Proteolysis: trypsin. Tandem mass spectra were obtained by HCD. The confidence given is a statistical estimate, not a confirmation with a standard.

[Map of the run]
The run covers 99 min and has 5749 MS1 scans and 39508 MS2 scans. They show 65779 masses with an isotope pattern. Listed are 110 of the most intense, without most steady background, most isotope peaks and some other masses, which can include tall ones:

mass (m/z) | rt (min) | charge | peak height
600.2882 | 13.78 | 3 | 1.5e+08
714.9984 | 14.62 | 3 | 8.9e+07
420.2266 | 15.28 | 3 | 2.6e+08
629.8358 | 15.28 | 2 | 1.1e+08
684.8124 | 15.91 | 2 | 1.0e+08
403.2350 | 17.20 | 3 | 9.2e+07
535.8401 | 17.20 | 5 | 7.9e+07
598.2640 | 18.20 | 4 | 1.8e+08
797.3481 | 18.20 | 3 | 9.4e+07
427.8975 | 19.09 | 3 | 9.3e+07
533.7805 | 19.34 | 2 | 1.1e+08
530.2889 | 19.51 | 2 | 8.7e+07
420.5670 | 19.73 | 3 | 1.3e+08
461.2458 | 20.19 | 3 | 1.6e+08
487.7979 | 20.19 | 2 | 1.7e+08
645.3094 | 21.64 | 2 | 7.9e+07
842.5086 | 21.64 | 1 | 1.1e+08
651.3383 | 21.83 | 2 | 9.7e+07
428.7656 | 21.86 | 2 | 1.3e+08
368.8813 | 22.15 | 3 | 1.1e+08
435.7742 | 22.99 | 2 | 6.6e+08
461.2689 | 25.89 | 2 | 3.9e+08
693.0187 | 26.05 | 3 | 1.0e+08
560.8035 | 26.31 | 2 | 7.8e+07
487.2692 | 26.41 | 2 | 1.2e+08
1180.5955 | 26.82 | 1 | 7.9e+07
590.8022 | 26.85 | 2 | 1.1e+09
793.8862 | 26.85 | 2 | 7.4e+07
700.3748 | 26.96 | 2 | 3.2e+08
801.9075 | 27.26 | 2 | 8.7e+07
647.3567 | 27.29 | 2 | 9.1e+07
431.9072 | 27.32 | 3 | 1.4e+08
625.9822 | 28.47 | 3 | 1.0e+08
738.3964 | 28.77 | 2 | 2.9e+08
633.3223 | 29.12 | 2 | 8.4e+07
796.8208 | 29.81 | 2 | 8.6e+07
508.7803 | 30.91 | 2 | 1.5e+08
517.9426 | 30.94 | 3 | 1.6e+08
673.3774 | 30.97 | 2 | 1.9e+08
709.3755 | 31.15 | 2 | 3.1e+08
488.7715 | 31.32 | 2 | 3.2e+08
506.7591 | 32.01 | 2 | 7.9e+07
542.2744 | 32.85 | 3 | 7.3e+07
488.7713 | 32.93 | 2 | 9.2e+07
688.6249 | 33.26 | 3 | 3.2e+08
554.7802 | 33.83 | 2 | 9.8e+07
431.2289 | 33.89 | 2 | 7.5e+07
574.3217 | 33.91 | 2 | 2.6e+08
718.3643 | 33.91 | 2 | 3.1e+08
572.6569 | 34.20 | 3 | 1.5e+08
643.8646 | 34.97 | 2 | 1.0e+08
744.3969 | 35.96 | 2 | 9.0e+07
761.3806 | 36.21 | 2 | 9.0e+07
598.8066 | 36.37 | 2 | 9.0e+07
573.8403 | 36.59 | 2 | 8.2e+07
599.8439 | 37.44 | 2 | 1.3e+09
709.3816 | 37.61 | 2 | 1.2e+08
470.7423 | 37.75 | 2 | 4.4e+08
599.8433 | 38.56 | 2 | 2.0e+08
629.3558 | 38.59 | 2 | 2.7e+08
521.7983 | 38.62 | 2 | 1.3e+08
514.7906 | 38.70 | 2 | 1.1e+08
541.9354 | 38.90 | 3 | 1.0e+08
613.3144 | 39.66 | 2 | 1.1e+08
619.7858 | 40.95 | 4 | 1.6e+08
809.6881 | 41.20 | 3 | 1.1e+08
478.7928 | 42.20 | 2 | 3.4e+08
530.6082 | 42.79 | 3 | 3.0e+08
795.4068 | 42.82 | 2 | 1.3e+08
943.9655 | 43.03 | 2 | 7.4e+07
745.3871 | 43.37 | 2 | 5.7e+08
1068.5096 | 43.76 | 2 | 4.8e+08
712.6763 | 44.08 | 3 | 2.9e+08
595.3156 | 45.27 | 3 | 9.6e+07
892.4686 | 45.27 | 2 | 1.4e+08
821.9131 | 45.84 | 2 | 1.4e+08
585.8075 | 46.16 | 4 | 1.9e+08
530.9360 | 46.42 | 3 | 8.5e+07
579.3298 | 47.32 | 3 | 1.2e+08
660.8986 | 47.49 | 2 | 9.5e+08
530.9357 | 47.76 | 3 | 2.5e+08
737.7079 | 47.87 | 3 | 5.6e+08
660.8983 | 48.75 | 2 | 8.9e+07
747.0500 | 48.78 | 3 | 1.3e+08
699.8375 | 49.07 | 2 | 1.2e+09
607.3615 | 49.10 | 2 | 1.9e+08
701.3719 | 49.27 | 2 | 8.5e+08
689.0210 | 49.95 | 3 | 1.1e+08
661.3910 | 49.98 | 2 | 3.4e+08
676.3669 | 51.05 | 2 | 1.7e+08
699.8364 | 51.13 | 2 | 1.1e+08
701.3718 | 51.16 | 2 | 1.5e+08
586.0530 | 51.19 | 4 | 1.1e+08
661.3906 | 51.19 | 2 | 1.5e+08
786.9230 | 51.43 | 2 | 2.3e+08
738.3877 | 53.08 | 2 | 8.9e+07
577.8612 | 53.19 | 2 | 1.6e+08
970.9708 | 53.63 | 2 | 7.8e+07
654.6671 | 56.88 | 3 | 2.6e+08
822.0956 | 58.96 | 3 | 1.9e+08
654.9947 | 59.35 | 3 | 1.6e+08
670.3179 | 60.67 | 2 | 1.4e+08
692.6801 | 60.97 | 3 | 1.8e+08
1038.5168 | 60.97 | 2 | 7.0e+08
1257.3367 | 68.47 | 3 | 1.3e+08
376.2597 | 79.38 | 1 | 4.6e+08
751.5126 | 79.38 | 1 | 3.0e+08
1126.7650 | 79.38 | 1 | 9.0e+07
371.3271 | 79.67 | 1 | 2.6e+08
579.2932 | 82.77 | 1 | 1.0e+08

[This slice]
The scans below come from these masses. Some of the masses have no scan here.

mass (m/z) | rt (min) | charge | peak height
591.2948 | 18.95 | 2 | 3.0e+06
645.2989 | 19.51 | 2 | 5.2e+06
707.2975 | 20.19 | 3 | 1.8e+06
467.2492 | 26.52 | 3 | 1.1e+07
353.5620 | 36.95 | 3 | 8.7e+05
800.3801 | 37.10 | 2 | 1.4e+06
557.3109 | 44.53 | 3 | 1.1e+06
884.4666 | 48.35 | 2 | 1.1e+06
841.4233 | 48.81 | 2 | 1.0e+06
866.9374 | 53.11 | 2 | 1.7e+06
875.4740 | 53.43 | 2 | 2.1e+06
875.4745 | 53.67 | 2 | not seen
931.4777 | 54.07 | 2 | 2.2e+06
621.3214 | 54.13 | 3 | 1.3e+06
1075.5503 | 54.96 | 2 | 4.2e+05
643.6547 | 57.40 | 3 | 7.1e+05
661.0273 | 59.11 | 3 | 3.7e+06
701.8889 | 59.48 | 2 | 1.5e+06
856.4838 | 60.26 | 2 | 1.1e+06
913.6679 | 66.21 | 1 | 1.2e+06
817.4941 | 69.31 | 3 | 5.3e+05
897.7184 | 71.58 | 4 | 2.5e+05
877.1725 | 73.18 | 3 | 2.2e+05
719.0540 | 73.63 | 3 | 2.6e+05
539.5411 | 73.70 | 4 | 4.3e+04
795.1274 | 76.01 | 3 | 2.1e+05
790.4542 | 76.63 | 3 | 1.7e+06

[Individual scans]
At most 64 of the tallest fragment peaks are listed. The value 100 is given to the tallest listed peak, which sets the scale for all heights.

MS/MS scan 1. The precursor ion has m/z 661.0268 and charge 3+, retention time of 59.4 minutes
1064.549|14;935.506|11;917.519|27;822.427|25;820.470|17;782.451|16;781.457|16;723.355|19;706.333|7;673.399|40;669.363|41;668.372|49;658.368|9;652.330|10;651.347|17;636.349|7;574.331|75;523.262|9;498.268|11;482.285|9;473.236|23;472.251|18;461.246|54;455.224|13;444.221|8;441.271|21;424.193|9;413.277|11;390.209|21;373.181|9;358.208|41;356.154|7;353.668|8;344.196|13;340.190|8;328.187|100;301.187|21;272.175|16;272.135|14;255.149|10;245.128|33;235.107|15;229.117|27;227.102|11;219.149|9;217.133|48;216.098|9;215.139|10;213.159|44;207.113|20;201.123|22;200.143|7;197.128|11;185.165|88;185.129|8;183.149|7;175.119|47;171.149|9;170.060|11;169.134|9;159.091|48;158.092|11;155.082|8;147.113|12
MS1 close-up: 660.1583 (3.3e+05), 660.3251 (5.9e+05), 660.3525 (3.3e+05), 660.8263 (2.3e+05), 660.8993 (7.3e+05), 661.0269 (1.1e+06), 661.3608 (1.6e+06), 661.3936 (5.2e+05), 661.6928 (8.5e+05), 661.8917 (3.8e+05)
First choice: WLNTHAVIEPFVIATNR - very high, 99%
Fragment assignments: 158.09: y1-NH3 | 159.09: immonium W | 175.12: y1 | 272.14: y2-NH3 | 272.18: a2 | 344.20: internal PFV | 353.67: b6-NH3++ | 373.18: y3-NH3 | 390.21: y3 | 424.19: internal NTHA | 444.22: y4-NH3 | 461.25: y4 | 473.24: internal EPFV | 574.33: y5 | 673.40: y6 | 706.33: b6-NH3 | 723.36: b6 | 820.47: y7 | 822.43: b7 | 917.52: y8 | 935.51: b8 | 1064.55: b9

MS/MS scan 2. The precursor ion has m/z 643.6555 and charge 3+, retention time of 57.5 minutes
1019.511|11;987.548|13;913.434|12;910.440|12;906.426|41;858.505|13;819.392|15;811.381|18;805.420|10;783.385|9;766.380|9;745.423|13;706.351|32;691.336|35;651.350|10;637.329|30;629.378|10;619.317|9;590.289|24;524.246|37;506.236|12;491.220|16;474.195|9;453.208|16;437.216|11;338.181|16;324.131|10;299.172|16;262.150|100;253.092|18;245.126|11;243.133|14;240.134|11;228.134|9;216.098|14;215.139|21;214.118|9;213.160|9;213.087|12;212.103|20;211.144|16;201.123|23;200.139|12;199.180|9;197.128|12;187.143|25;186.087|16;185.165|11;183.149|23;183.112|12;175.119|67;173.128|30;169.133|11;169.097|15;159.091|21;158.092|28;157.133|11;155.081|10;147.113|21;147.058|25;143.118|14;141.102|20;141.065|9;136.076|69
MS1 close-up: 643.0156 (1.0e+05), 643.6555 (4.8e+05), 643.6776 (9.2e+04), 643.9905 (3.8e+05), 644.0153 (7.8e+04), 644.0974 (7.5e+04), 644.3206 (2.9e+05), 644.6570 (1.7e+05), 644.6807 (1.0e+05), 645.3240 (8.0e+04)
First choice: not identified

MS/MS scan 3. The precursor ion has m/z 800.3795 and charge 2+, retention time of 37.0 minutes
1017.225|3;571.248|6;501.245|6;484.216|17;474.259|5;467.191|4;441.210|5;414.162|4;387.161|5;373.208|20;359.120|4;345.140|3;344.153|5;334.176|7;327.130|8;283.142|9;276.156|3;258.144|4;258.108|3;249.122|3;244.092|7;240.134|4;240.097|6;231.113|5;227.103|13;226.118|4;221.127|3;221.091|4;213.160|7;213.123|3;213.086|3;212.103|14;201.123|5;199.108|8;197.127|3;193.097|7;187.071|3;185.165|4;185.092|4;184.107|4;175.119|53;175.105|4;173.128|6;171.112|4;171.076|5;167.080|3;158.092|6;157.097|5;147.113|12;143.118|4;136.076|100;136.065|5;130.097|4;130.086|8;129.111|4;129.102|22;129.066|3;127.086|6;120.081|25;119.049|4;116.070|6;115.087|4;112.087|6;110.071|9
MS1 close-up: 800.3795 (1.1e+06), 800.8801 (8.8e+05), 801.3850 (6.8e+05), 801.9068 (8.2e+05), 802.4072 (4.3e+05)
First choice: LGYFTVDQDSTPEK - moderate, 75%
Fragment assignments: 120.08: immonium F | 129.10: y1-H2O | 130.09: y1-NH3 | 136.08: immonium Y | 143.12: a2 | 147.11: y1 | 171.11: b2 | 258.14: y2-H2O | 276.16: y2 | 334.18: b3 | 359.12: internal DQD | 373.21: y3 | 474.26: y4

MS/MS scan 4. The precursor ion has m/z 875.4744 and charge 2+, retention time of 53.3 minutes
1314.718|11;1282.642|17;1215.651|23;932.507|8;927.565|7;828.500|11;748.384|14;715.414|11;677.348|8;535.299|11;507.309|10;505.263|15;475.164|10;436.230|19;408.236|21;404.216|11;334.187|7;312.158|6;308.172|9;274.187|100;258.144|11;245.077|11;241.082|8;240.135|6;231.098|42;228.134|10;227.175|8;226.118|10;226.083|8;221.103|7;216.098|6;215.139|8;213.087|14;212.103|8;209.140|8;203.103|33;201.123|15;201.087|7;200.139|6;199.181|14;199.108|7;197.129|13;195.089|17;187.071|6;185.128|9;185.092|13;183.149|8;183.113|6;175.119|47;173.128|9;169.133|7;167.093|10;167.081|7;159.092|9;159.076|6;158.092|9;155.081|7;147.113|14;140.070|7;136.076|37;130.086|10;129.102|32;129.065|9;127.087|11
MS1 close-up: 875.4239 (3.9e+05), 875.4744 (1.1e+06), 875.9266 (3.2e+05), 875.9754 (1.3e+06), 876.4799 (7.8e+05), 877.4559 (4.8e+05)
First choice: GAIGHVC(+57.02)QVIGAVVDVR - very high, 99%
Fragment assignments: 129.07: b2 | 158.09: y1-NH3 | 175.12: y1 | 228.13: internal GAV | 274.19: y2 | 308.17: internal IGH | 408.24: a5 | 436.23: b5 | 535.30: b6 | 715.41: y7 | 828.50: y8 | 927.57: y9 | 1215.65: y11 | 1314.72: y12
Likely also present: TEEDLTEAIATATGAEK [z=2] - 147.11: y1 | 231.10: b2 | 404.22: y4 | 475.16: b4 | 505.26: y5 | 677.35: y7 | 748.38: y8 | 932.51: y10

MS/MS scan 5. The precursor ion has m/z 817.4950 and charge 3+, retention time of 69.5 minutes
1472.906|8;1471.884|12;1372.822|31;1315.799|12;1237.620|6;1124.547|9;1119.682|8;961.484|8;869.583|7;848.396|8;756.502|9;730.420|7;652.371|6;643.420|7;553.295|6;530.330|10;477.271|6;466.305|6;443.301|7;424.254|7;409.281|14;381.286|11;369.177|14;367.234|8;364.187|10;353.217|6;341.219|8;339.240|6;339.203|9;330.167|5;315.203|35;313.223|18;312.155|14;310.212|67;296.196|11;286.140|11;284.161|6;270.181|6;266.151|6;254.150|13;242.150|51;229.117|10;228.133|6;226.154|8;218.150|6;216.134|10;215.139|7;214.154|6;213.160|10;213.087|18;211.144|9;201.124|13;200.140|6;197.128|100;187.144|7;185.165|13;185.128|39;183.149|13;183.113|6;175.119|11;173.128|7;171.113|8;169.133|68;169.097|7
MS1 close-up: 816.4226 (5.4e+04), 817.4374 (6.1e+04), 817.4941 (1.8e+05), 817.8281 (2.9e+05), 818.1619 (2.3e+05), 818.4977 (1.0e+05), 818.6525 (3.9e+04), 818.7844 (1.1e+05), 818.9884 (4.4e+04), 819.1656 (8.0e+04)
First choice: ALGVETVPVLVGPVSYLLLSKPAK - very high, 99%
Fragment assignments: 185.13: b2 | 200.14: y2-H2O | 201.12: y2-NH3 | 214.15: a3 | 218.15: y2 | 242.15: b3 | 254.15: internal VGP | 266.15: internal PVS-H2O | 270.18: internal LGV | 284.16: internal PVS | 286.14: internal GVE | 296.20: internal VPV | 310.21: internal PVL | 312.16: internal VET-H2O | 313.22: a4 | 315.20: y3 | 330.17: internal VET | 341.22: b4 | 353.22: internal VGPV | 364.19: internal SYL | 367.23: internal LVGP | 409.28: internal VPVL | 443.30: y4 | 466.31: internal PVLVG | 477.27: internal SYLL | 530.33: y5 | 553.30: b6-H2O | 643.42: y6 | 652.37: b7-H2O | 756.50: y7 | 869.58: y8 | 1119.68: y10 | 1315.80: y12 | 1372.82: y13 | 1471.88: y14

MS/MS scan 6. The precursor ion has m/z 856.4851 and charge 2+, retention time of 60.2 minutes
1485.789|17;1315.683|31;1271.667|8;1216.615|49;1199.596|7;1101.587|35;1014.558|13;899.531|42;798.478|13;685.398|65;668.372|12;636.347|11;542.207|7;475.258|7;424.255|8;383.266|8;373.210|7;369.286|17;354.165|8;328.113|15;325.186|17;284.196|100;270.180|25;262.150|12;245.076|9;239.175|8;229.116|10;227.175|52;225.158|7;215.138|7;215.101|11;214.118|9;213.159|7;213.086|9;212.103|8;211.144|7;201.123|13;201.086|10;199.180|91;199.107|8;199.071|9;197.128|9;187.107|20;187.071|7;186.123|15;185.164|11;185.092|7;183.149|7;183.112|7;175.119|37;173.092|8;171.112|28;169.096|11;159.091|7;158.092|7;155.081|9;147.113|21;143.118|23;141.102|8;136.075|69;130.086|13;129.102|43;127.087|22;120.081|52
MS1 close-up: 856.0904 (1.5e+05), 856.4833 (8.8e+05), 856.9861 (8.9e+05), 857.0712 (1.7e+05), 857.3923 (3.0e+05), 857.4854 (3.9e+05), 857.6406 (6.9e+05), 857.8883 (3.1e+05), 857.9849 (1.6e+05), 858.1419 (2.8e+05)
First choice: LIGLVDSDTLPLNVSR - moderate, 70%; or LLGLVDSDTLPLNVSR - very low, 30%
These differ only by I and L, which have the same mass.
Fragment assignments for the first candidate: 143.12: internal IG-CO | 158.09: y1-NH3 | 169.10: internal VS-H2O | 171.11: internal IG | 175.12: y1 | 183.15: internal LP-CO | 185.16: internal LV-CO | 186.12: internal NV-CO | 187.11: internal VS | 197.13: internal TL-H2O | 199.18: a2 | 211.14: internal LP | 213.16: internal LV | 214.12: internal NV | 215.10: internal VD | 215.14: internal TL | 227.18: b2 | 262.15: y2 | 270.18: internal GLV | 284.20: b3 | 325.19: internal PLN | 383.27: internal IGLV | 424.26: internal PLNV | 475.26: y4 | 668.37: y6-NH3 | 685.40: y6 | 798.48: y7 | 899.53: y8 | 1014.56: y9 | 1101.59: y10 | 1199.60: y11-NH3 | 1216.62: y11 | 1315.68: y12 | 1485.79: y14

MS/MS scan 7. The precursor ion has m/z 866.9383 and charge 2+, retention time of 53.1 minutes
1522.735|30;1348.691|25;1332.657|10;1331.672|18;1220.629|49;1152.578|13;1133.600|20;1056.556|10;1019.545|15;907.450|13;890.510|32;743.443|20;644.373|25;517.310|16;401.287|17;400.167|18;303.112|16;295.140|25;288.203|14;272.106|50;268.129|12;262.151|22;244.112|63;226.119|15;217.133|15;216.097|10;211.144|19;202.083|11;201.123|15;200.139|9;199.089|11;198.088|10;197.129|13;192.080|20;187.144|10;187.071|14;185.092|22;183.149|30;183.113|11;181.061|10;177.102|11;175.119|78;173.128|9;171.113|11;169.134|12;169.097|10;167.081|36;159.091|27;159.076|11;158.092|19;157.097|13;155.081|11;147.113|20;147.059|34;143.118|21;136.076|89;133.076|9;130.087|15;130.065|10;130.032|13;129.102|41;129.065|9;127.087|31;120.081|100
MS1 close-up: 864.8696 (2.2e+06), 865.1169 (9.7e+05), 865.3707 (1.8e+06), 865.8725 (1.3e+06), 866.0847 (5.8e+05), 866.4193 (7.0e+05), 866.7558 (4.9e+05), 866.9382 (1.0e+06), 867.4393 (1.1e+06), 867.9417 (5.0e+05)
First choice: IPC(+71.04)QSNEFVNELIR - high, 90%
Fragment assignments: 120.08: immonium F | 158.09: y1-NH3 | 175.12: y1 | 183.15: a2 | 211.14: b2 | 288.20: y2 | 400.17: internal PC(+71.04)Q | 401.29: y3 | 644.37: y5 | 743.44: y6 | 890.51: y7 | 1019.55: y8 | 1133.60: y9 | 1220.63: y10 | 1331.67: y11-NH3 | 1348.69: y11 | 1522.74: y12

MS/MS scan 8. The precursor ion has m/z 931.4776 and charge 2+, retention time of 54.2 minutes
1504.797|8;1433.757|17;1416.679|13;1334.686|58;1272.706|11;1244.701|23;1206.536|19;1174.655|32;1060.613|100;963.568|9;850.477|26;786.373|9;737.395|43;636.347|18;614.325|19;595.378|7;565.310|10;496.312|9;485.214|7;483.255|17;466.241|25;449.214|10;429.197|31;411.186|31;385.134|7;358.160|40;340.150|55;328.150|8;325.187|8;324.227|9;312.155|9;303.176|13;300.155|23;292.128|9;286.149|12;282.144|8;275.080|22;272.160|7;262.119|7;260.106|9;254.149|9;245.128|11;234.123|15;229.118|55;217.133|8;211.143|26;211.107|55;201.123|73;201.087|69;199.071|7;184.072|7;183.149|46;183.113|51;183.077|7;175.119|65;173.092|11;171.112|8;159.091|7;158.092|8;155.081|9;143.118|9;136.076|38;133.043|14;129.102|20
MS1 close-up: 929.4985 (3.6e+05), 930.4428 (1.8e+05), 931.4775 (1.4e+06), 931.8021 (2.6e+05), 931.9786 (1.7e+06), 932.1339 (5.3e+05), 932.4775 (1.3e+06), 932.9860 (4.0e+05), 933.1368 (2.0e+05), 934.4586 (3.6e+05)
First choice: EVEAVC(+57.02)NPIITAVYQR - very high, 99%
Fragment assignments: 133.04: immonium C(cam) | 136.08: immonium Y | 143.12: internal AV-CO | 155.08: internal TA-H2O | 158.09: y1-NH3 | 171.11: internal AV | 173.09: internal TA | 175.12: y1 | 183.08: internal EA-H2O | 183.15: internal PI-CO | 201.09: internal EA | 201.12: a2 | 211.11: b2-H2O | 211.14: internal PI | 229.12: b2 | 254.15: internal TAV-H2O | 260.11: internal VC(+57.02) | 272.16: internal TAV | 275.08: internal C(+57.02)N | 282.14: internal VEA-H2O | 286.15: y2-NH3 | 292.13: internal YQ | 300.16: internal VEA | 303.18: y2 | 324.23: internal PII | 325.19: internal NPI | 340.15: b3-H2O | 358.16: b3 | 411.19: b4-H2O | 429.20: b4 | 449.21: y3-NH3 | 466.24: y3 | 485.21: internal C(+57.02)NPI | 496.31: internal PIITA | 565.31: y4 | 595.38: internal PIITAV | 636.35: y5 | 737.40: y6 | 850.48: y7 | 963.57: y8 | 1060.61: y9 | 1174.66: y10 | 1334.69: y11 | 1433.76: y12 | 1504.80: y13

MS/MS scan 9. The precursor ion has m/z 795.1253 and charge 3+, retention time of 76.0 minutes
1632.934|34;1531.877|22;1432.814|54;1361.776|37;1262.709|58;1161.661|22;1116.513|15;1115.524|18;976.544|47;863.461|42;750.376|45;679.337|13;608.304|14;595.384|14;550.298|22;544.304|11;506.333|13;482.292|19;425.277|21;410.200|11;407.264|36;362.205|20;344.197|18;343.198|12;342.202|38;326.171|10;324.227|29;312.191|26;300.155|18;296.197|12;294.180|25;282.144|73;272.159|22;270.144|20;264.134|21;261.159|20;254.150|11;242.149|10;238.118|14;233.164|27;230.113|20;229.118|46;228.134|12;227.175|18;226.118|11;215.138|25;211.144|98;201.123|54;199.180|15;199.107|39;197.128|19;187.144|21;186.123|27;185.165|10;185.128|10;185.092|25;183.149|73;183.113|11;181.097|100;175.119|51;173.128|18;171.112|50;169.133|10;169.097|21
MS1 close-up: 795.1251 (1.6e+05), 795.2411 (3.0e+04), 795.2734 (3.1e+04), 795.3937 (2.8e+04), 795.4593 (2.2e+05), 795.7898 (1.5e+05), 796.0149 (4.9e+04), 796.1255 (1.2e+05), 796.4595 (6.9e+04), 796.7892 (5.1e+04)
First choice: GAPTTPLITVAVTK(+57.02)LIAEVFER - high, 90%
Fragment assignments: 175.12: y1 | 226.12: b3 | 254.15: internal TVA-H2O | 270.14: internal APT | 272.16: internal TVA | 282.14: internal PTT-H2O | 294.18: internal TPL-H2O | 300.16: internal PTT | 312.19: internal TPL | 324.23: internal PLI | 410.20: b5-H2O | 425.28: internal TPLI | 550.30: y4 | 595.38: internal PLITVA | 679.34: y5 | 750.38: y6 | 863.46: y7 | 976.54: y8 | 1161.66: y9 | 1262.71: y10 | 1361.78: y11 | 1432.81: y12 | 1531.88: y13 | 1632.93: y14

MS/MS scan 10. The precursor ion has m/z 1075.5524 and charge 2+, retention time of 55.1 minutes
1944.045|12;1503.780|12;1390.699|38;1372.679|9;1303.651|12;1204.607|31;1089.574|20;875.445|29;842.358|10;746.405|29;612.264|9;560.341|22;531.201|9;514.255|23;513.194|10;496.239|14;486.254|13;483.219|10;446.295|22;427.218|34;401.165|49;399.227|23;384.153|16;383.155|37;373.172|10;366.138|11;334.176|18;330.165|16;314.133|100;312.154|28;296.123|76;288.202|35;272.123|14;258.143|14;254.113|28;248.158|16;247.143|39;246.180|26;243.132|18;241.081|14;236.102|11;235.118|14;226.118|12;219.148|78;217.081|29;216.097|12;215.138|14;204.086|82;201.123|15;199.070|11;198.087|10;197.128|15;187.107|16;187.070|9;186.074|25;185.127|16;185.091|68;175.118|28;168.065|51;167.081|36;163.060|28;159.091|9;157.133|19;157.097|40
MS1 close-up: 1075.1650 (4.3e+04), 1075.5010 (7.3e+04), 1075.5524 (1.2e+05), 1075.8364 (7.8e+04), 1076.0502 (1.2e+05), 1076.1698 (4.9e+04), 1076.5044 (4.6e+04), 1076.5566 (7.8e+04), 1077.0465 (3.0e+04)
First choice: FVSPSEISVDTIEGENTVVK - very high, 99%
Fragment assignments: 219.15: a2 | 246.18: y2 | 247.14: b2 | 254.11: internal SPS-H2O | 272.12: internal SPS | 296.12: internal PSE-H2O | 312.15: internal SEI-H2O | 314.13: internal PSE | 330.17: internal SEI | 334.18: b3 | 401.17: internal SPSE | 427.22: internal PSEI | 446.30: y4 | 560.34: y5 | 746.41: y7 | 875.45: y8 | 1089.57: y10 | 1204.61: y11 | 1303.65: y12 | 1372.68: y13-H2O | 1390.70: y13 | 1503.78: y14

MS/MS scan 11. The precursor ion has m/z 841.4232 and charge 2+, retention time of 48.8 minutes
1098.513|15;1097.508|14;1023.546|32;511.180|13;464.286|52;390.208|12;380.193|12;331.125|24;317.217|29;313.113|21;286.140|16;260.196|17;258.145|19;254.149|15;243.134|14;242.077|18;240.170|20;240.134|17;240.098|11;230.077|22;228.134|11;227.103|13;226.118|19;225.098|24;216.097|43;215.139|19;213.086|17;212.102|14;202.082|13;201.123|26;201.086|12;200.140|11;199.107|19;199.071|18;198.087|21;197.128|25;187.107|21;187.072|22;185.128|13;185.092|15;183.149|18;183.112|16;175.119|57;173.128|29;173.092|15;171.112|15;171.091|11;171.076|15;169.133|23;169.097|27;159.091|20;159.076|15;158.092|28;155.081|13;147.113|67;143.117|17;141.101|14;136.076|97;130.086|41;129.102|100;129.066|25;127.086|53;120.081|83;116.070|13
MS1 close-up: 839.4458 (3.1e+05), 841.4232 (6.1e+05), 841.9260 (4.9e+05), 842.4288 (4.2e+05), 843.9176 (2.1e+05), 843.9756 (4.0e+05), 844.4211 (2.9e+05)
First choice: TNDGSALGSGTGSIFGLK - high, 90%
Fragment assignments: 120.08: immonium F | 129.10: y1-H2O | 130.09: y1-NH3 | 147.11: y1 | 198.09: b2-H2O | 199.07: b2-NH3 | 202.08: internal GSG | 216.10: b2 | 240.13: internal LGS-H2O | 258.15: internal LGS | 260.20: y2 | 313.11: b3-H2O | 317.22: y3 | 331.13: b3 | 464.29: y4 | 1023.55: y11

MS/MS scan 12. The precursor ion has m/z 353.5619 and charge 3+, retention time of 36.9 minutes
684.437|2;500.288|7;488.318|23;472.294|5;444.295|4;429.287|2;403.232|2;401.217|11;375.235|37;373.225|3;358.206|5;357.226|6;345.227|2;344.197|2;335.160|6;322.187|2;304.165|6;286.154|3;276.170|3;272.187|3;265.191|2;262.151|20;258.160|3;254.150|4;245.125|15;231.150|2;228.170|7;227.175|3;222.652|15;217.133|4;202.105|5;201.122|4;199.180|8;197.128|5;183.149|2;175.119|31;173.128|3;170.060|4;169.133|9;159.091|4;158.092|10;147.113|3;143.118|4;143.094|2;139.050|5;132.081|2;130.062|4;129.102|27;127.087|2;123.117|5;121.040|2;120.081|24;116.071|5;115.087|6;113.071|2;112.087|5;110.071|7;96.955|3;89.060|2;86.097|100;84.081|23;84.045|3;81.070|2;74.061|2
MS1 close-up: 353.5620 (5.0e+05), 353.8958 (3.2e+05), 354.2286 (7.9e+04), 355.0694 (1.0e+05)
First choice: VKFPVLLSR - very high, 99%
Fragment assignments: 84.08: immonium K-NH3 | 86.10: immonium L/I | 112.09: immonium R-NH3 | 120.08: immonium F | 158.09: y1-NH3 | 169.13: internal PV-CO | 173.13: internal LS-CO | 175.12: y1 | 197.13: internal PV | 199.18: internal LL-CO | 201.12: internal LS | 227.18: internal LL | 228.17: b2 | 245.13: y2-NH3 | 262.15: y2 | 276.17: internal KF | 344.20: internal FPV | 357.23: b3-H2O | 373.23: internal KFP | 375.24: b3 | 444.30: a4 | 472.29: b4 | 488.32: y4 | 684.44: b6

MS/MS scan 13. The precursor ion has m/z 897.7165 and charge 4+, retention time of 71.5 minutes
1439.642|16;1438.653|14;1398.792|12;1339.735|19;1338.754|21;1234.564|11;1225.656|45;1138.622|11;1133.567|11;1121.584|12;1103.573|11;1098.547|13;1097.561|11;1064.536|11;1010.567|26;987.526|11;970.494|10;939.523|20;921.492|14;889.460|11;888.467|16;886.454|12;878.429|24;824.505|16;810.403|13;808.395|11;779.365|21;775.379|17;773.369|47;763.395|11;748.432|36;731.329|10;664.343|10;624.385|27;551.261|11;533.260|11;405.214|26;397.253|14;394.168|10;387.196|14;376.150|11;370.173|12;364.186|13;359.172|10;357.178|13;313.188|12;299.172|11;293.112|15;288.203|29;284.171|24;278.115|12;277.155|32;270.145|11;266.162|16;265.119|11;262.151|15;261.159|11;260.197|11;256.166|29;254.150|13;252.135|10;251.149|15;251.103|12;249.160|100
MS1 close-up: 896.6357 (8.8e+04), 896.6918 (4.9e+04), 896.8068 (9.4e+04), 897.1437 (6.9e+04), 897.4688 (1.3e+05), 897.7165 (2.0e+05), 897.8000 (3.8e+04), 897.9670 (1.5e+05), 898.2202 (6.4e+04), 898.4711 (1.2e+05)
First choice: YLQINTAHPNPDYSSAISYLISQADSIGGILHK with an M+1 precursor - moderate, 80%
Fragment assignments: 249.16: a2 | 266.16: y2-H2O | 277.16: b2 | 284.17: y2 | 364.19: internal ISY | 376.15: internal PDY | 387.20: b3-H2O | 397.25: y3 | 405.21: b3 | 624.39: y6 | 824.51: y8 | 939.52: y9 | 1010.57: y10 | 1103.57: y21-NH3++ | 1121.58: y11-NH3 | 1138.62: y11 | 1225.66: y12 | 1338.75: y13

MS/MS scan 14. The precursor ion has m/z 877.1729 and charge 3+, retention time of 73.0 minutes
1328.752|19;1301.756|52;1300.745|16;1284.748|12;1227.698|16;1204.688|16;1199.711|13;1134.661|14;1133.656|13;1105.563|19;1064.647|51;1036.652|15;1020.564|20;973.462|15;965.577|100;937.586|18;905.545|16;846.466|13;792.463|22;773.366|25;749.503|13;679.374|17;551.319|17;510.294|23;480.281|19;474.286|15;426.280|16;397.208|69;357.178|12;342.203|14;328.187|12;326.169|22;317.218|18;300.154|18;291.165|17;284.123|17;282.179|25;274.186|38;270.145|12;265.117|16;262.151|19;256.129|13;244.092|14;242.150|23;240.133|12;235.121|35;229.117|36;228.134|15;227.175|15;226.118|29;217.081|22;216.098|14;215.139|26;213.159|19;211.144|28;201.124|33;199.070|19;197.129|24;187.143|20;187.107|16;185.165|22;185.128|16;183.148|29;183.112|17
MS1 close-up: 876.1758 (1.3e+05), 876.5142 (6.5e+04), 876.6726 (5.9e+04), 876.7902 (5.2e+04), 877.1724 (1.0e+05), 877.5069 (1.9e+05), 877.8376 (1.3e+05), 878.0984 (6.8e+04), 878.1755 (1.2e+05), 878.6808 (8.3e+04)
First choice: GVLRPIISEVYTPALDIIQAYGIK - very high, 99%
Fragment assignments: 270.15: internal TPA | 282.18: internal PAL | 300.15: internal ALD | 317.22: y3 | 342.20: internal LDI | 397.21: internal PALD | 426.28: b4 | 474.29: b9-H2O++ | 480.28: y4 | 510.29: internal PALDI | 551.32: y5 | 679.37: y6 | 749.50: b7 | 792.46: y7 | 905.55: y8 | 937.59: a9 | 965.58: b9 | 1020.56: y9 | 1036.65: a10 | 1064.65: b10 | 1133.66: y10 | 1134.66: y10 M+1 | 1199.71: a11 | 1204.69: y11 | 1227.70: b11 | 1301.76: y12 | 1328.75: b12

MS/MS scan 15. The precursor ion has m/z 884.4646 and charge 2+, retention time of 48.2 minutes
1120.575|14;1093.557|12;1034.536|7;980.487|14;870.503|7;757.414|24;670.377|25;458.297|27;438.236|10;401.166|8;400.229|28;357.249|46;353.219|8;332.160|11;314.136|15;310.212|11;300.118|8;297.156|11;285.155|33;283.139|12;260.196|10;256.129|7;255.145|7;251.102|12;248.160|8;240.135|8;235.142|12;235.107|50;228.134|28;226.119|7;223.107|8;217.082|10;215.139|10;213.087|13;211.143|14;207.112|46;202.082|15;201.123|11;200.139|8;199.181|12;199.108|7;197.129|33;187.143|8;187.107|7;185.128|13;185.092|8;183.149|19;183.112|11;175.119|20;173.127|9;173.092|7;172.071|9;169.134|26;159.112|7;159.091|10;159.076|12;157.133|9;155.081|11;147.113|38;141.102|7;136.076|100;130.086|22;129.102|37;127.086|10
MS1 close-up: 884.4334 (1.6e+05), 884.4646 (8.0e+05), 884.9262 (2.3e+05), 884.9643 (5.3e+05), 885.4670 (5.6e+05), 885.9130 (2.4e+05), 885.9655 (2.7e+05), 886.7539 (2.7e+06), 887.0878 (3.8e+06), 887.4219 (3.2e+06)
First choice: YAINSVSYISPDTPLK - very high, 99%
Fragment assignments: 129.10: y1-H2O | 130.09: y1-NH3 | 136.08: immonium Y | 147.11: y1 | 207.11: a2 | 235.11: b2 | 260.20: y2 | 300.12: internal SPD | 314.14: internal PDT | 357.25: y3 | 401.17: internal SPDT | 458.30: y4 | 670.38: y6 | 757.41: y7

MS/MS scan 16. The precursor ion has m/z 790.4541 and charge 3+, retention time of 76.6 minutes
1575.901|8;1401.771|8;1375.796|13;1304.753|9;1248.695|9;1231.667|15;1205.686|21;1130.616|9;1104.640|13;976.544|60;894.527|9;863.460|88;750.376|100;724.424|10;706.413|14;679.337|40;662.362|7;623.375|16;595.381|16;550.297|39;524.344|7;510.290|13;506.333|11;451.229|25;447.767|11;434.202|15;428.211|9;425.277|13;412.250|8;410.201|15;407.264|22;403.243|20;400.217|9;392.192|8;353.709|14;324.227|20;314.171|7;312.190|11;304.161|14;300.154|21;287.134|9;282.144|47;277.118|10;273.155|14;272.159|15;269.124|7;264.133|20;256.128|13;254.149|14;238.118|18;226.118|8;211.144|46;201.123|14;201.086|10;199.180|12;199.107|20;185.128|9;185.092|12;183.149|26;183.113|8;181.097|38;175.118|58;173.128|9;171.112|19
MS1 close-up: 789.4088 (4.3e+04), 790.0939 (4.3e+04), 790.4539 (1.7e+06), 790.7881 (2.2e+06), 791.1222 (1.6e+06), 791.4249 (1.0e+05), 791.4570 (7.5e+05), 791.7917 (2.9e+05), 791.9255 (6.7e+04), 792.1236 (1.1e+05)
First choice: unknown

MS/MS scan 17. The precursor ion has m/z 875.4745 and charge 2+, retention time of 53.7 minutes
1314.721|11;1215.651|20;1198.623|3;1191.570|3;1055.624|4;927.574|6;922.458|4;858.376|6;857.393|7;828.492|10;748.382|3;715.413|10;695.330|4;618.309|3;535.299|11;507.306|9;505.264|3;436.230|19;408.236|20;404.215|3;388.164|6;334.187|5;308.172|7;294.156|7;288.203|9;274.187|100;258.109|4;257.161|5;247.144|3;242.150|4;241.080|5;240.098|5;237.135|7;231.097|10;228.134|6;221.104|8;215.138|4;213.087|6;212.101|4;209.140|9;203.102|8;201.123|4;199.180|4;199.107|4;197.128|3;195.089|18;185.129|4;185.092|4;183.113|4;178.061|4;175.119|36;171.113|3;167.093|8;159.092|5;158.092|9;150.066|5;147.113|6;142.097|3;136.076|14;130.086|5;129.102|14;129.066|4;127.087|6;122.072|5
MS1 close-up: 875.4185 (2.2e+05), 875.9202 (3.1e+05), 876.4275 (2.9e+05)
Same precursor as scan 4 and at about the same time. Shared peaks include scan 4's b5, b6, y1, y2, y7, y8, y11 and y12.
First choice: GAIGHVC(+57.02)QVIGAVVDVR - very high, 99%
Fragment assignments: 129.07: b2 | 158.09: y1-NH3 | 167.09: internal GH-CO | 171.11: internal IG | 175.12: y1 | 185.13: internal AI | 195.09: internal GH | 209.14: internal HV-CO | 228.13: internal QV | 237.14: internal HV | 242.15: b3 | 257.16: y2-NH3 | 274.19: y2 | 294.16: internal GHV | 308.17: internal IGH | 388.16: internal VC(+57.02)Q | 408.24: a5 | 436.23: b5 | 507.31: a6 | 535.30: b6 | 695.33: b7 | 715.41: y7 | 828.49: y8 | 922.46: b9 | 1055.62: y10 | 1198.62: y11-NH3 | 1215.65: y11 | 1314.72: y12

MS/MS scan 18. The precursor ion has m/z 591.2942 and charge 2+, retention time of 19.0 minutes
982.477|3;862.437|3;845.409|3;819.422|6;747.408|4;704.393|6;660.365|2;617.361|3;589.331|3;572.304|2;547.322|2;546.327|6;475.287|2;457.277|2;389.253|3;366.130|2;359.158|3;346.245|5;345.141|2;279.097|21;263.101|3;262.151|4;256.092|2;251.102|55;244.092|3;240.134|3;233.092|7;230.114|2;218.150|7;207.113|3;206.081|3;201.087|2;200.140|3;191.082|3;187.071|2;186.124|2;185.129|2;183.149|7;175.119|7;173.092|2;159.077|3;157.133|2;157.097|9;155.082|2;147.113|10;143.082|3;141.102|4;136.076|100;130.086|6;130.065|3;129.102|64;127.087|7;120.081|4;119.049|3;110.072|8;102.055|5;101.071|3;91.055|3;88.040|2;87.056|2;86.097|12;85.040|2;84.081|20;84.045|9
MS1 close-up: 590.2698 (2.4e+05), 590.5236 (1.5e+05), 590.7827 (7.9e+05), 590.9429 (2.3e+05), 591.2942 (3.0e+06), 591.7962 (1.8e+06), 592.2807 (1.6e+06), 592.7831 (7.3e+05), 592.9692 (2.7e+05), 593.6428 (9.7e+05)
First choice: (+43.01)-GVYDSAAEKAK - moderate, 70%
Fragment assignments: 84.05: immonium E-H2O | 84.08: immonium K-NH3 | 88.04: immonium D | 102.06: immonium E | 129.10: y1-H2O | 130.09: y1-NH3 | 136.08: immonium Y | 147.11: y1 | 200.14: y2-H2O | 218.15: y2 | 230.11: internal SAA | 345.14: internal DSAA | 346.25: y3 | 359.16: internal SAAE | 366.13: internal YDS | 457.28: y4-H2O | 475.29: y4 | 546.33: y5 | 617.36: y6 | 704.39: y7 | 819.42: y8 | 982.48: y9

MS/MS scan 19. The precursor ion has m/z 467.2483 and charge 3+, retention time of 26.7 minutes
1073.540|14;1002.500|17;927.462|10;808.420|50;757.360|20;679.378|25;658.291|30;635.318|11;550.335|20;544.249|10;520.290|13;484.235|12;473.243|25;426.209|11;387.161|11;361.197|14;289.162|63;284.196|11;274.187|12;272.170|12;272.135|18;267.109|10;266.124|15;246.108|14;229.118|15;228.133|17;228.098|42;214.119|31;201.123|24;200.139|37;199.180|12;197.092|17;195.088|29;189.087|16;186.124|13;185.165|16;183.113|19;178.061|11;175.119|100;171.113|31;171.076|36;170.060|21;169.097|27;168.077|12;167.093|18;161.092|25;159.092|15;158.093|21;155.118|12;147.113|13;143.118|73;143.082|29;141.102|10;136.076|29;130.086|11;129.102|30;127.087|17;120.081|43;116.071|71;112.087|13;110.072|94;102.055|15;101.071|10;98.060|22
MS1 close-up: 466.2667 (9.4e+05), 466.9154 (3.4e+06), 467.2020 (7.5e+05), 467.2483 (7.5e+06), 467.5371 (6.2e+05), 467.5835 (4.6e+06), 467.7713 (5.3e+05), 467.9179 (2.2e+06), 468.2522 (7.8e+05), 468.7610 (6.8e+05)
First choice: VNLAGHEEYIVR - very high, 99%
Fragment assignments: 102.06: immonium E | 110.07: immonium H | 112.09: immonium R-NH3 | 136.08: immonium Y | 158.09: y1-NH3 | 175.12: y1 | 186.12: a2 | 197.09: b2-NH3 | 214.12: b2 | 266.12: internal AGH | 274.19: y2 | 473.24: y7++ | 550.34: y4 | 679.38: y5 | 808.42: y6 | 927.46: y7-H2O | 1002.50: y8 | 1073.54: y9

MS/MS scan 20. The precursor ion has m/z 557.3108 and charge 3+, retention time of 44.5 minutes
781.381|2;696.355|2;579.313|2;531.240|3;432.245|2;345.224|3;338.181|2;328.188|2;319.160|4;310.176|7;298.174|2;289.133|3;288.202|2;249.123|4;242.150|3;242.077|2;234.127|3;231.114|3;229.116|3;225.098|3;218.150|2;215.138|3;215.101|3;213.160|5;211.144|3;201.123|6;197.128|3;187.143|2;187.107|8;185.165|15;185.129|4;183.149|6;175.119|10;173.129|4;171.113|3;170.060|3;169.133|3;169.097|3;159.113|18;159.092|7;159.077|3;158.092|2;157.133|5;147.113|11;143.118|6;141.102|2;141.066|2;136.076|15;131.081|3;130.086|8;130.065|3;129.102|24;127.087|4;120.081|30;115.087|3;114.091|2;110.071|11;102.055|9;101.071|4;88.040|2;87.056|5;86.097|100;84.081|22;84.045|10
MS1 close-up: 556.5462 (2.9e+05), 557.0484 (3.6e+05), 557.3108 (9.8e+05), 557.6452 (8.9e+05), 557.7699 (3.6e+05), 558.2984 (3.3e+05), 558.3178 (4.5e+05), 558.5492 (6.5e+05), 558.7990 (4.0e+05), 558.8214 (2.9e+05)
First choice: IVDVPLSHISEAVYK - high, 90%
Fragment assignments: 84.05: immonium E-H2O | 84.08: immonium K-NH3 | 86.10: immonium L/I | 88.04: immonium D | 102.06: immonium E | 110.07: immonium H | 129.10: y1-H2O | 130.09: y1-NH3 | 136.08: immonium Y | 147.11: y1 | 185.17: a2 | 213.16: b2 | 298.17: internal PLS | 310.18: y2 | 328.19: b3 | 338.18: internal LSH | 696.36: y6

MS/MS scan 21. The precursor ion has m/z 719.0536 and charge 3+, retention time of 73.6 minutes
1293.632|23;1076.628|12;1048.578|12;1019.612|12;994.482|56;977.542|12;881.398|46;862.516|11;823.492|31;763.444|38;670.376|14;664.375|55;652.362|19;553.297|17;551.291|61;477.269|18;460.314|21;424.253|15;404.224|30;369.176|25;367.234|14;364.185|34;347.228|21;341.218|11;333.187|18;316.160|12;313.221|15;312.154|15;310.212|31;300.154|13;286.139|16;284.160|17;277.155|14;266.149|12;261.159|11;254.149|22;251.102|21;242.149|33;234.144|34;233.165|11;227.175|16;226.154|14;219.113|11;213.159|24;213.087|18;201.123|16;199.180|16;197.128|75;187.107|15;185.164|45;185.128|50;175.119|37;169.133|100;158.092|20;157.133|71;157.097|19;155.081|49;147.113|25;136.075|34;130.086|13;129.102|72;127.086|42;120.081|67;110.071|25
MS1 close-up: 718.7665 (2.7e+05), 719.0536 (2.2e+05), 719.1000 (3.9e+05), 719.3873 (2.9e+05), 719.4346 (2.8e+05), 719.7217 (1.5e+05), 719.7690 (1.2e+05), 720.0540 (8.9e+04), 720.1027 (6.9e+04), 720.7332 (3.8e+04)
First choice: VITDHGEELIADVVLFATGR - very high, 99%
Fragment assignments: 110.07: immonium H | 120.08: immonium F | 158.09: y1-NH3 | 175.12: y1 | 185.16: a2 | 213.16: b2 | 286.14: internal ADV | 300.15: internal IAD | 316.16: y3-NH3 | 333.19: y3 | 404.22: y4 | 551.29: y5 | 664.38: y6 | 763.44: y7 | 862.52: y8 | 881.40: b8 | 977.54: y9 | 994.48: b9 | 1048.58: y10 | 1293.63: b12
Likely also present: ALGVETVPVLVGPVSYLLLSK [z=3] - 147.11: y1 | 185.13: b2 | 234.14: y2 | 242.15: b3 | 341.22: b4 | 347.23: y3 | 460.31: y4 | 670.38: b7 | 823.49: y7 | 1019.61: y9 | 1076.63: y10

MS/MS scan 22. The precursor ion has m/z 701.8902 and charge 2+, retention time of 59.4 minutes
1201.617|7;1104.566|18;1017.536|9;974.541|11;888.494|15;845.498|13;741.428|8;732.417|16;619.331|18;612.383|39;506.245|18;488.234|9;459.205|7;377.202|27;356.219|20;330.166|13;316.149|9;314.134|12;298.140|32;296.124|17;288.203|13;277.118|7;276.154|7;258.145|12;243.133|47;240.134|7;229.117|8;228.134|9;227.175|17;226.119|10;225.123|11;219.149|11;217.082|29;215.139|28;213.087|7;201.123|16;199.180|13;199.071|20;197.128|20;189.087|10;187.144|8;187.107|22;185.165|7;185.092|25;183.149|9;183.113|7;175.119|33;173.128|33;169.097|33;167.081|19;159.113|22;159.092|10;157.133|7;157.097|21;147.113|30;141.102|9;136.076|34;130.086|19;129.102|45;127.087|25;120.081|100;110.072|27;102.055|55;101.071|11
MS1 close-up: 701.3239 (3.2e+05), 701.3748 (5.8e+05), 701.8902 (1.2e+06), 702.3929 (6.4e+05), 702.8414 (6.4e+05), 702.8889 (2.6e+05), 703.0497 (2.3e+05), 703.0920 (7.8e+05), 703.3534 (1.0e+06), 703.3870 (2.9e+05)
First choice: VSELELLLETEK - very high, 99%
Fragment assignments: 102.06: immonium E | 129.10: y1-H2O | 130.09: y1-NH3 | 147.11: y1 | 159.11: a2 | 169.10: b2-H2O | 187.11: b2 | 258.15: y2-H2O | 276.15: y2 | 298.14: b3-H2O | 316.15: b3 | 330.17: internal SEL | 356.22: internal LEL | 377.20: y3 | 459.21: internal SELE | 488.23: y4-H2O | 506.25: y4 | 619.33: y5 | 732.42: y6 | 845.50: y7 | 974.54: y8
Likely also present: SLPSEFEPINLR [z=2] - 175.12: y1 | 201.12: b2 | 288.20: y2 | 612.38: y5 | 741.43: y6 | 888.49: y7 | 1017.54: y8 | 1104.57: y9 | 1201.62: y10

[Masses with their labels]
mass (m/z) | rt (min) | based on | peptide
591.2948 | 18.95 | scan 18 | (+43.01)-GVYDSAAEKAK (uncertain)
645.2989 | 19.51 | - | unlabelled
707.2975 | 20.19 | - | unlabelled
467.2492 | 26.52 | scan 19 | VNLAGHEEYIVR
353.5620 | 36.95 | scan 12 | VKFPVLLSR
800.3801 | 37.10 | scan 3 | LGYFTVDQDSTPEK (uncertain)
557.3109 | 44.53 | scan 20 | IVDVPLSHISEAVYK
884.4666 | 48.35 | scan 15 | YAINSVSYISPDTPLK
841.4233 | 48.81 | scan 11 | TNDGSALGSGTGSIFGLK
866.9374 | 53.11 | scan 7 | IPC(+71.04)QSNEFVNELIR
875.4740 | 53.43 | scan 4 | GAIGHVC(+57.02)QVIGAVVDVR
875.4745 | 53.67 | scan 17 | GAIGHVC(+57.02)QVIGAVVDVR
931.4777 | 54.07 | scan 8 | EVEAVC(+57.02)NPIITAVYQR
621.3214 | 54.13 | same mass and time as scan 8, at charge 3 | EVEAVC(+57.02)NPIITAVYQR
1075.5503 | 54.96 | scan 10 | FVSPSEISVDTIEGENTVVK
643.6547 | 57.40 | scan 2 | unlabelled
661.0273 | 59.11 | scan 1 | WLNTHAVIEPFVIATNR
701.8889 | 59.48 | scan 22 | VSELELLLETEK
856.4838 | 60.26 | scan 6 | LIGLVDSDTLPLNVSR (I or L uncertain)
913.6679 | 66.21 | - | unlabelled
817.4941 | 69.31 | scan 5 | ALGVETVPVLVGPVSYLLLSKPAK
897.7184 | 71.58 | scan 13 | YLQINTAHPNPDYSSAISYLISQADSIGGILHK with an M+1 precursor (uncertain)
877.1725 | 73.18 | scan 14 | GVLRPIISEVYTPALDIIQAYGIK
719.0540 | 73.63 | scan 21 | VITDHGEELIADVVLFATGR
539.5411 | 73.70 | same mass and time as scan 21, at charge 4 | VITDHGEELIADVVLFATGR
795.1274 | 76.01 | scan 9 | GAPTTPLITVAVTK(+57.02)LIAEVFER
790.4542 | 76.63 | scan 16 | unlabelled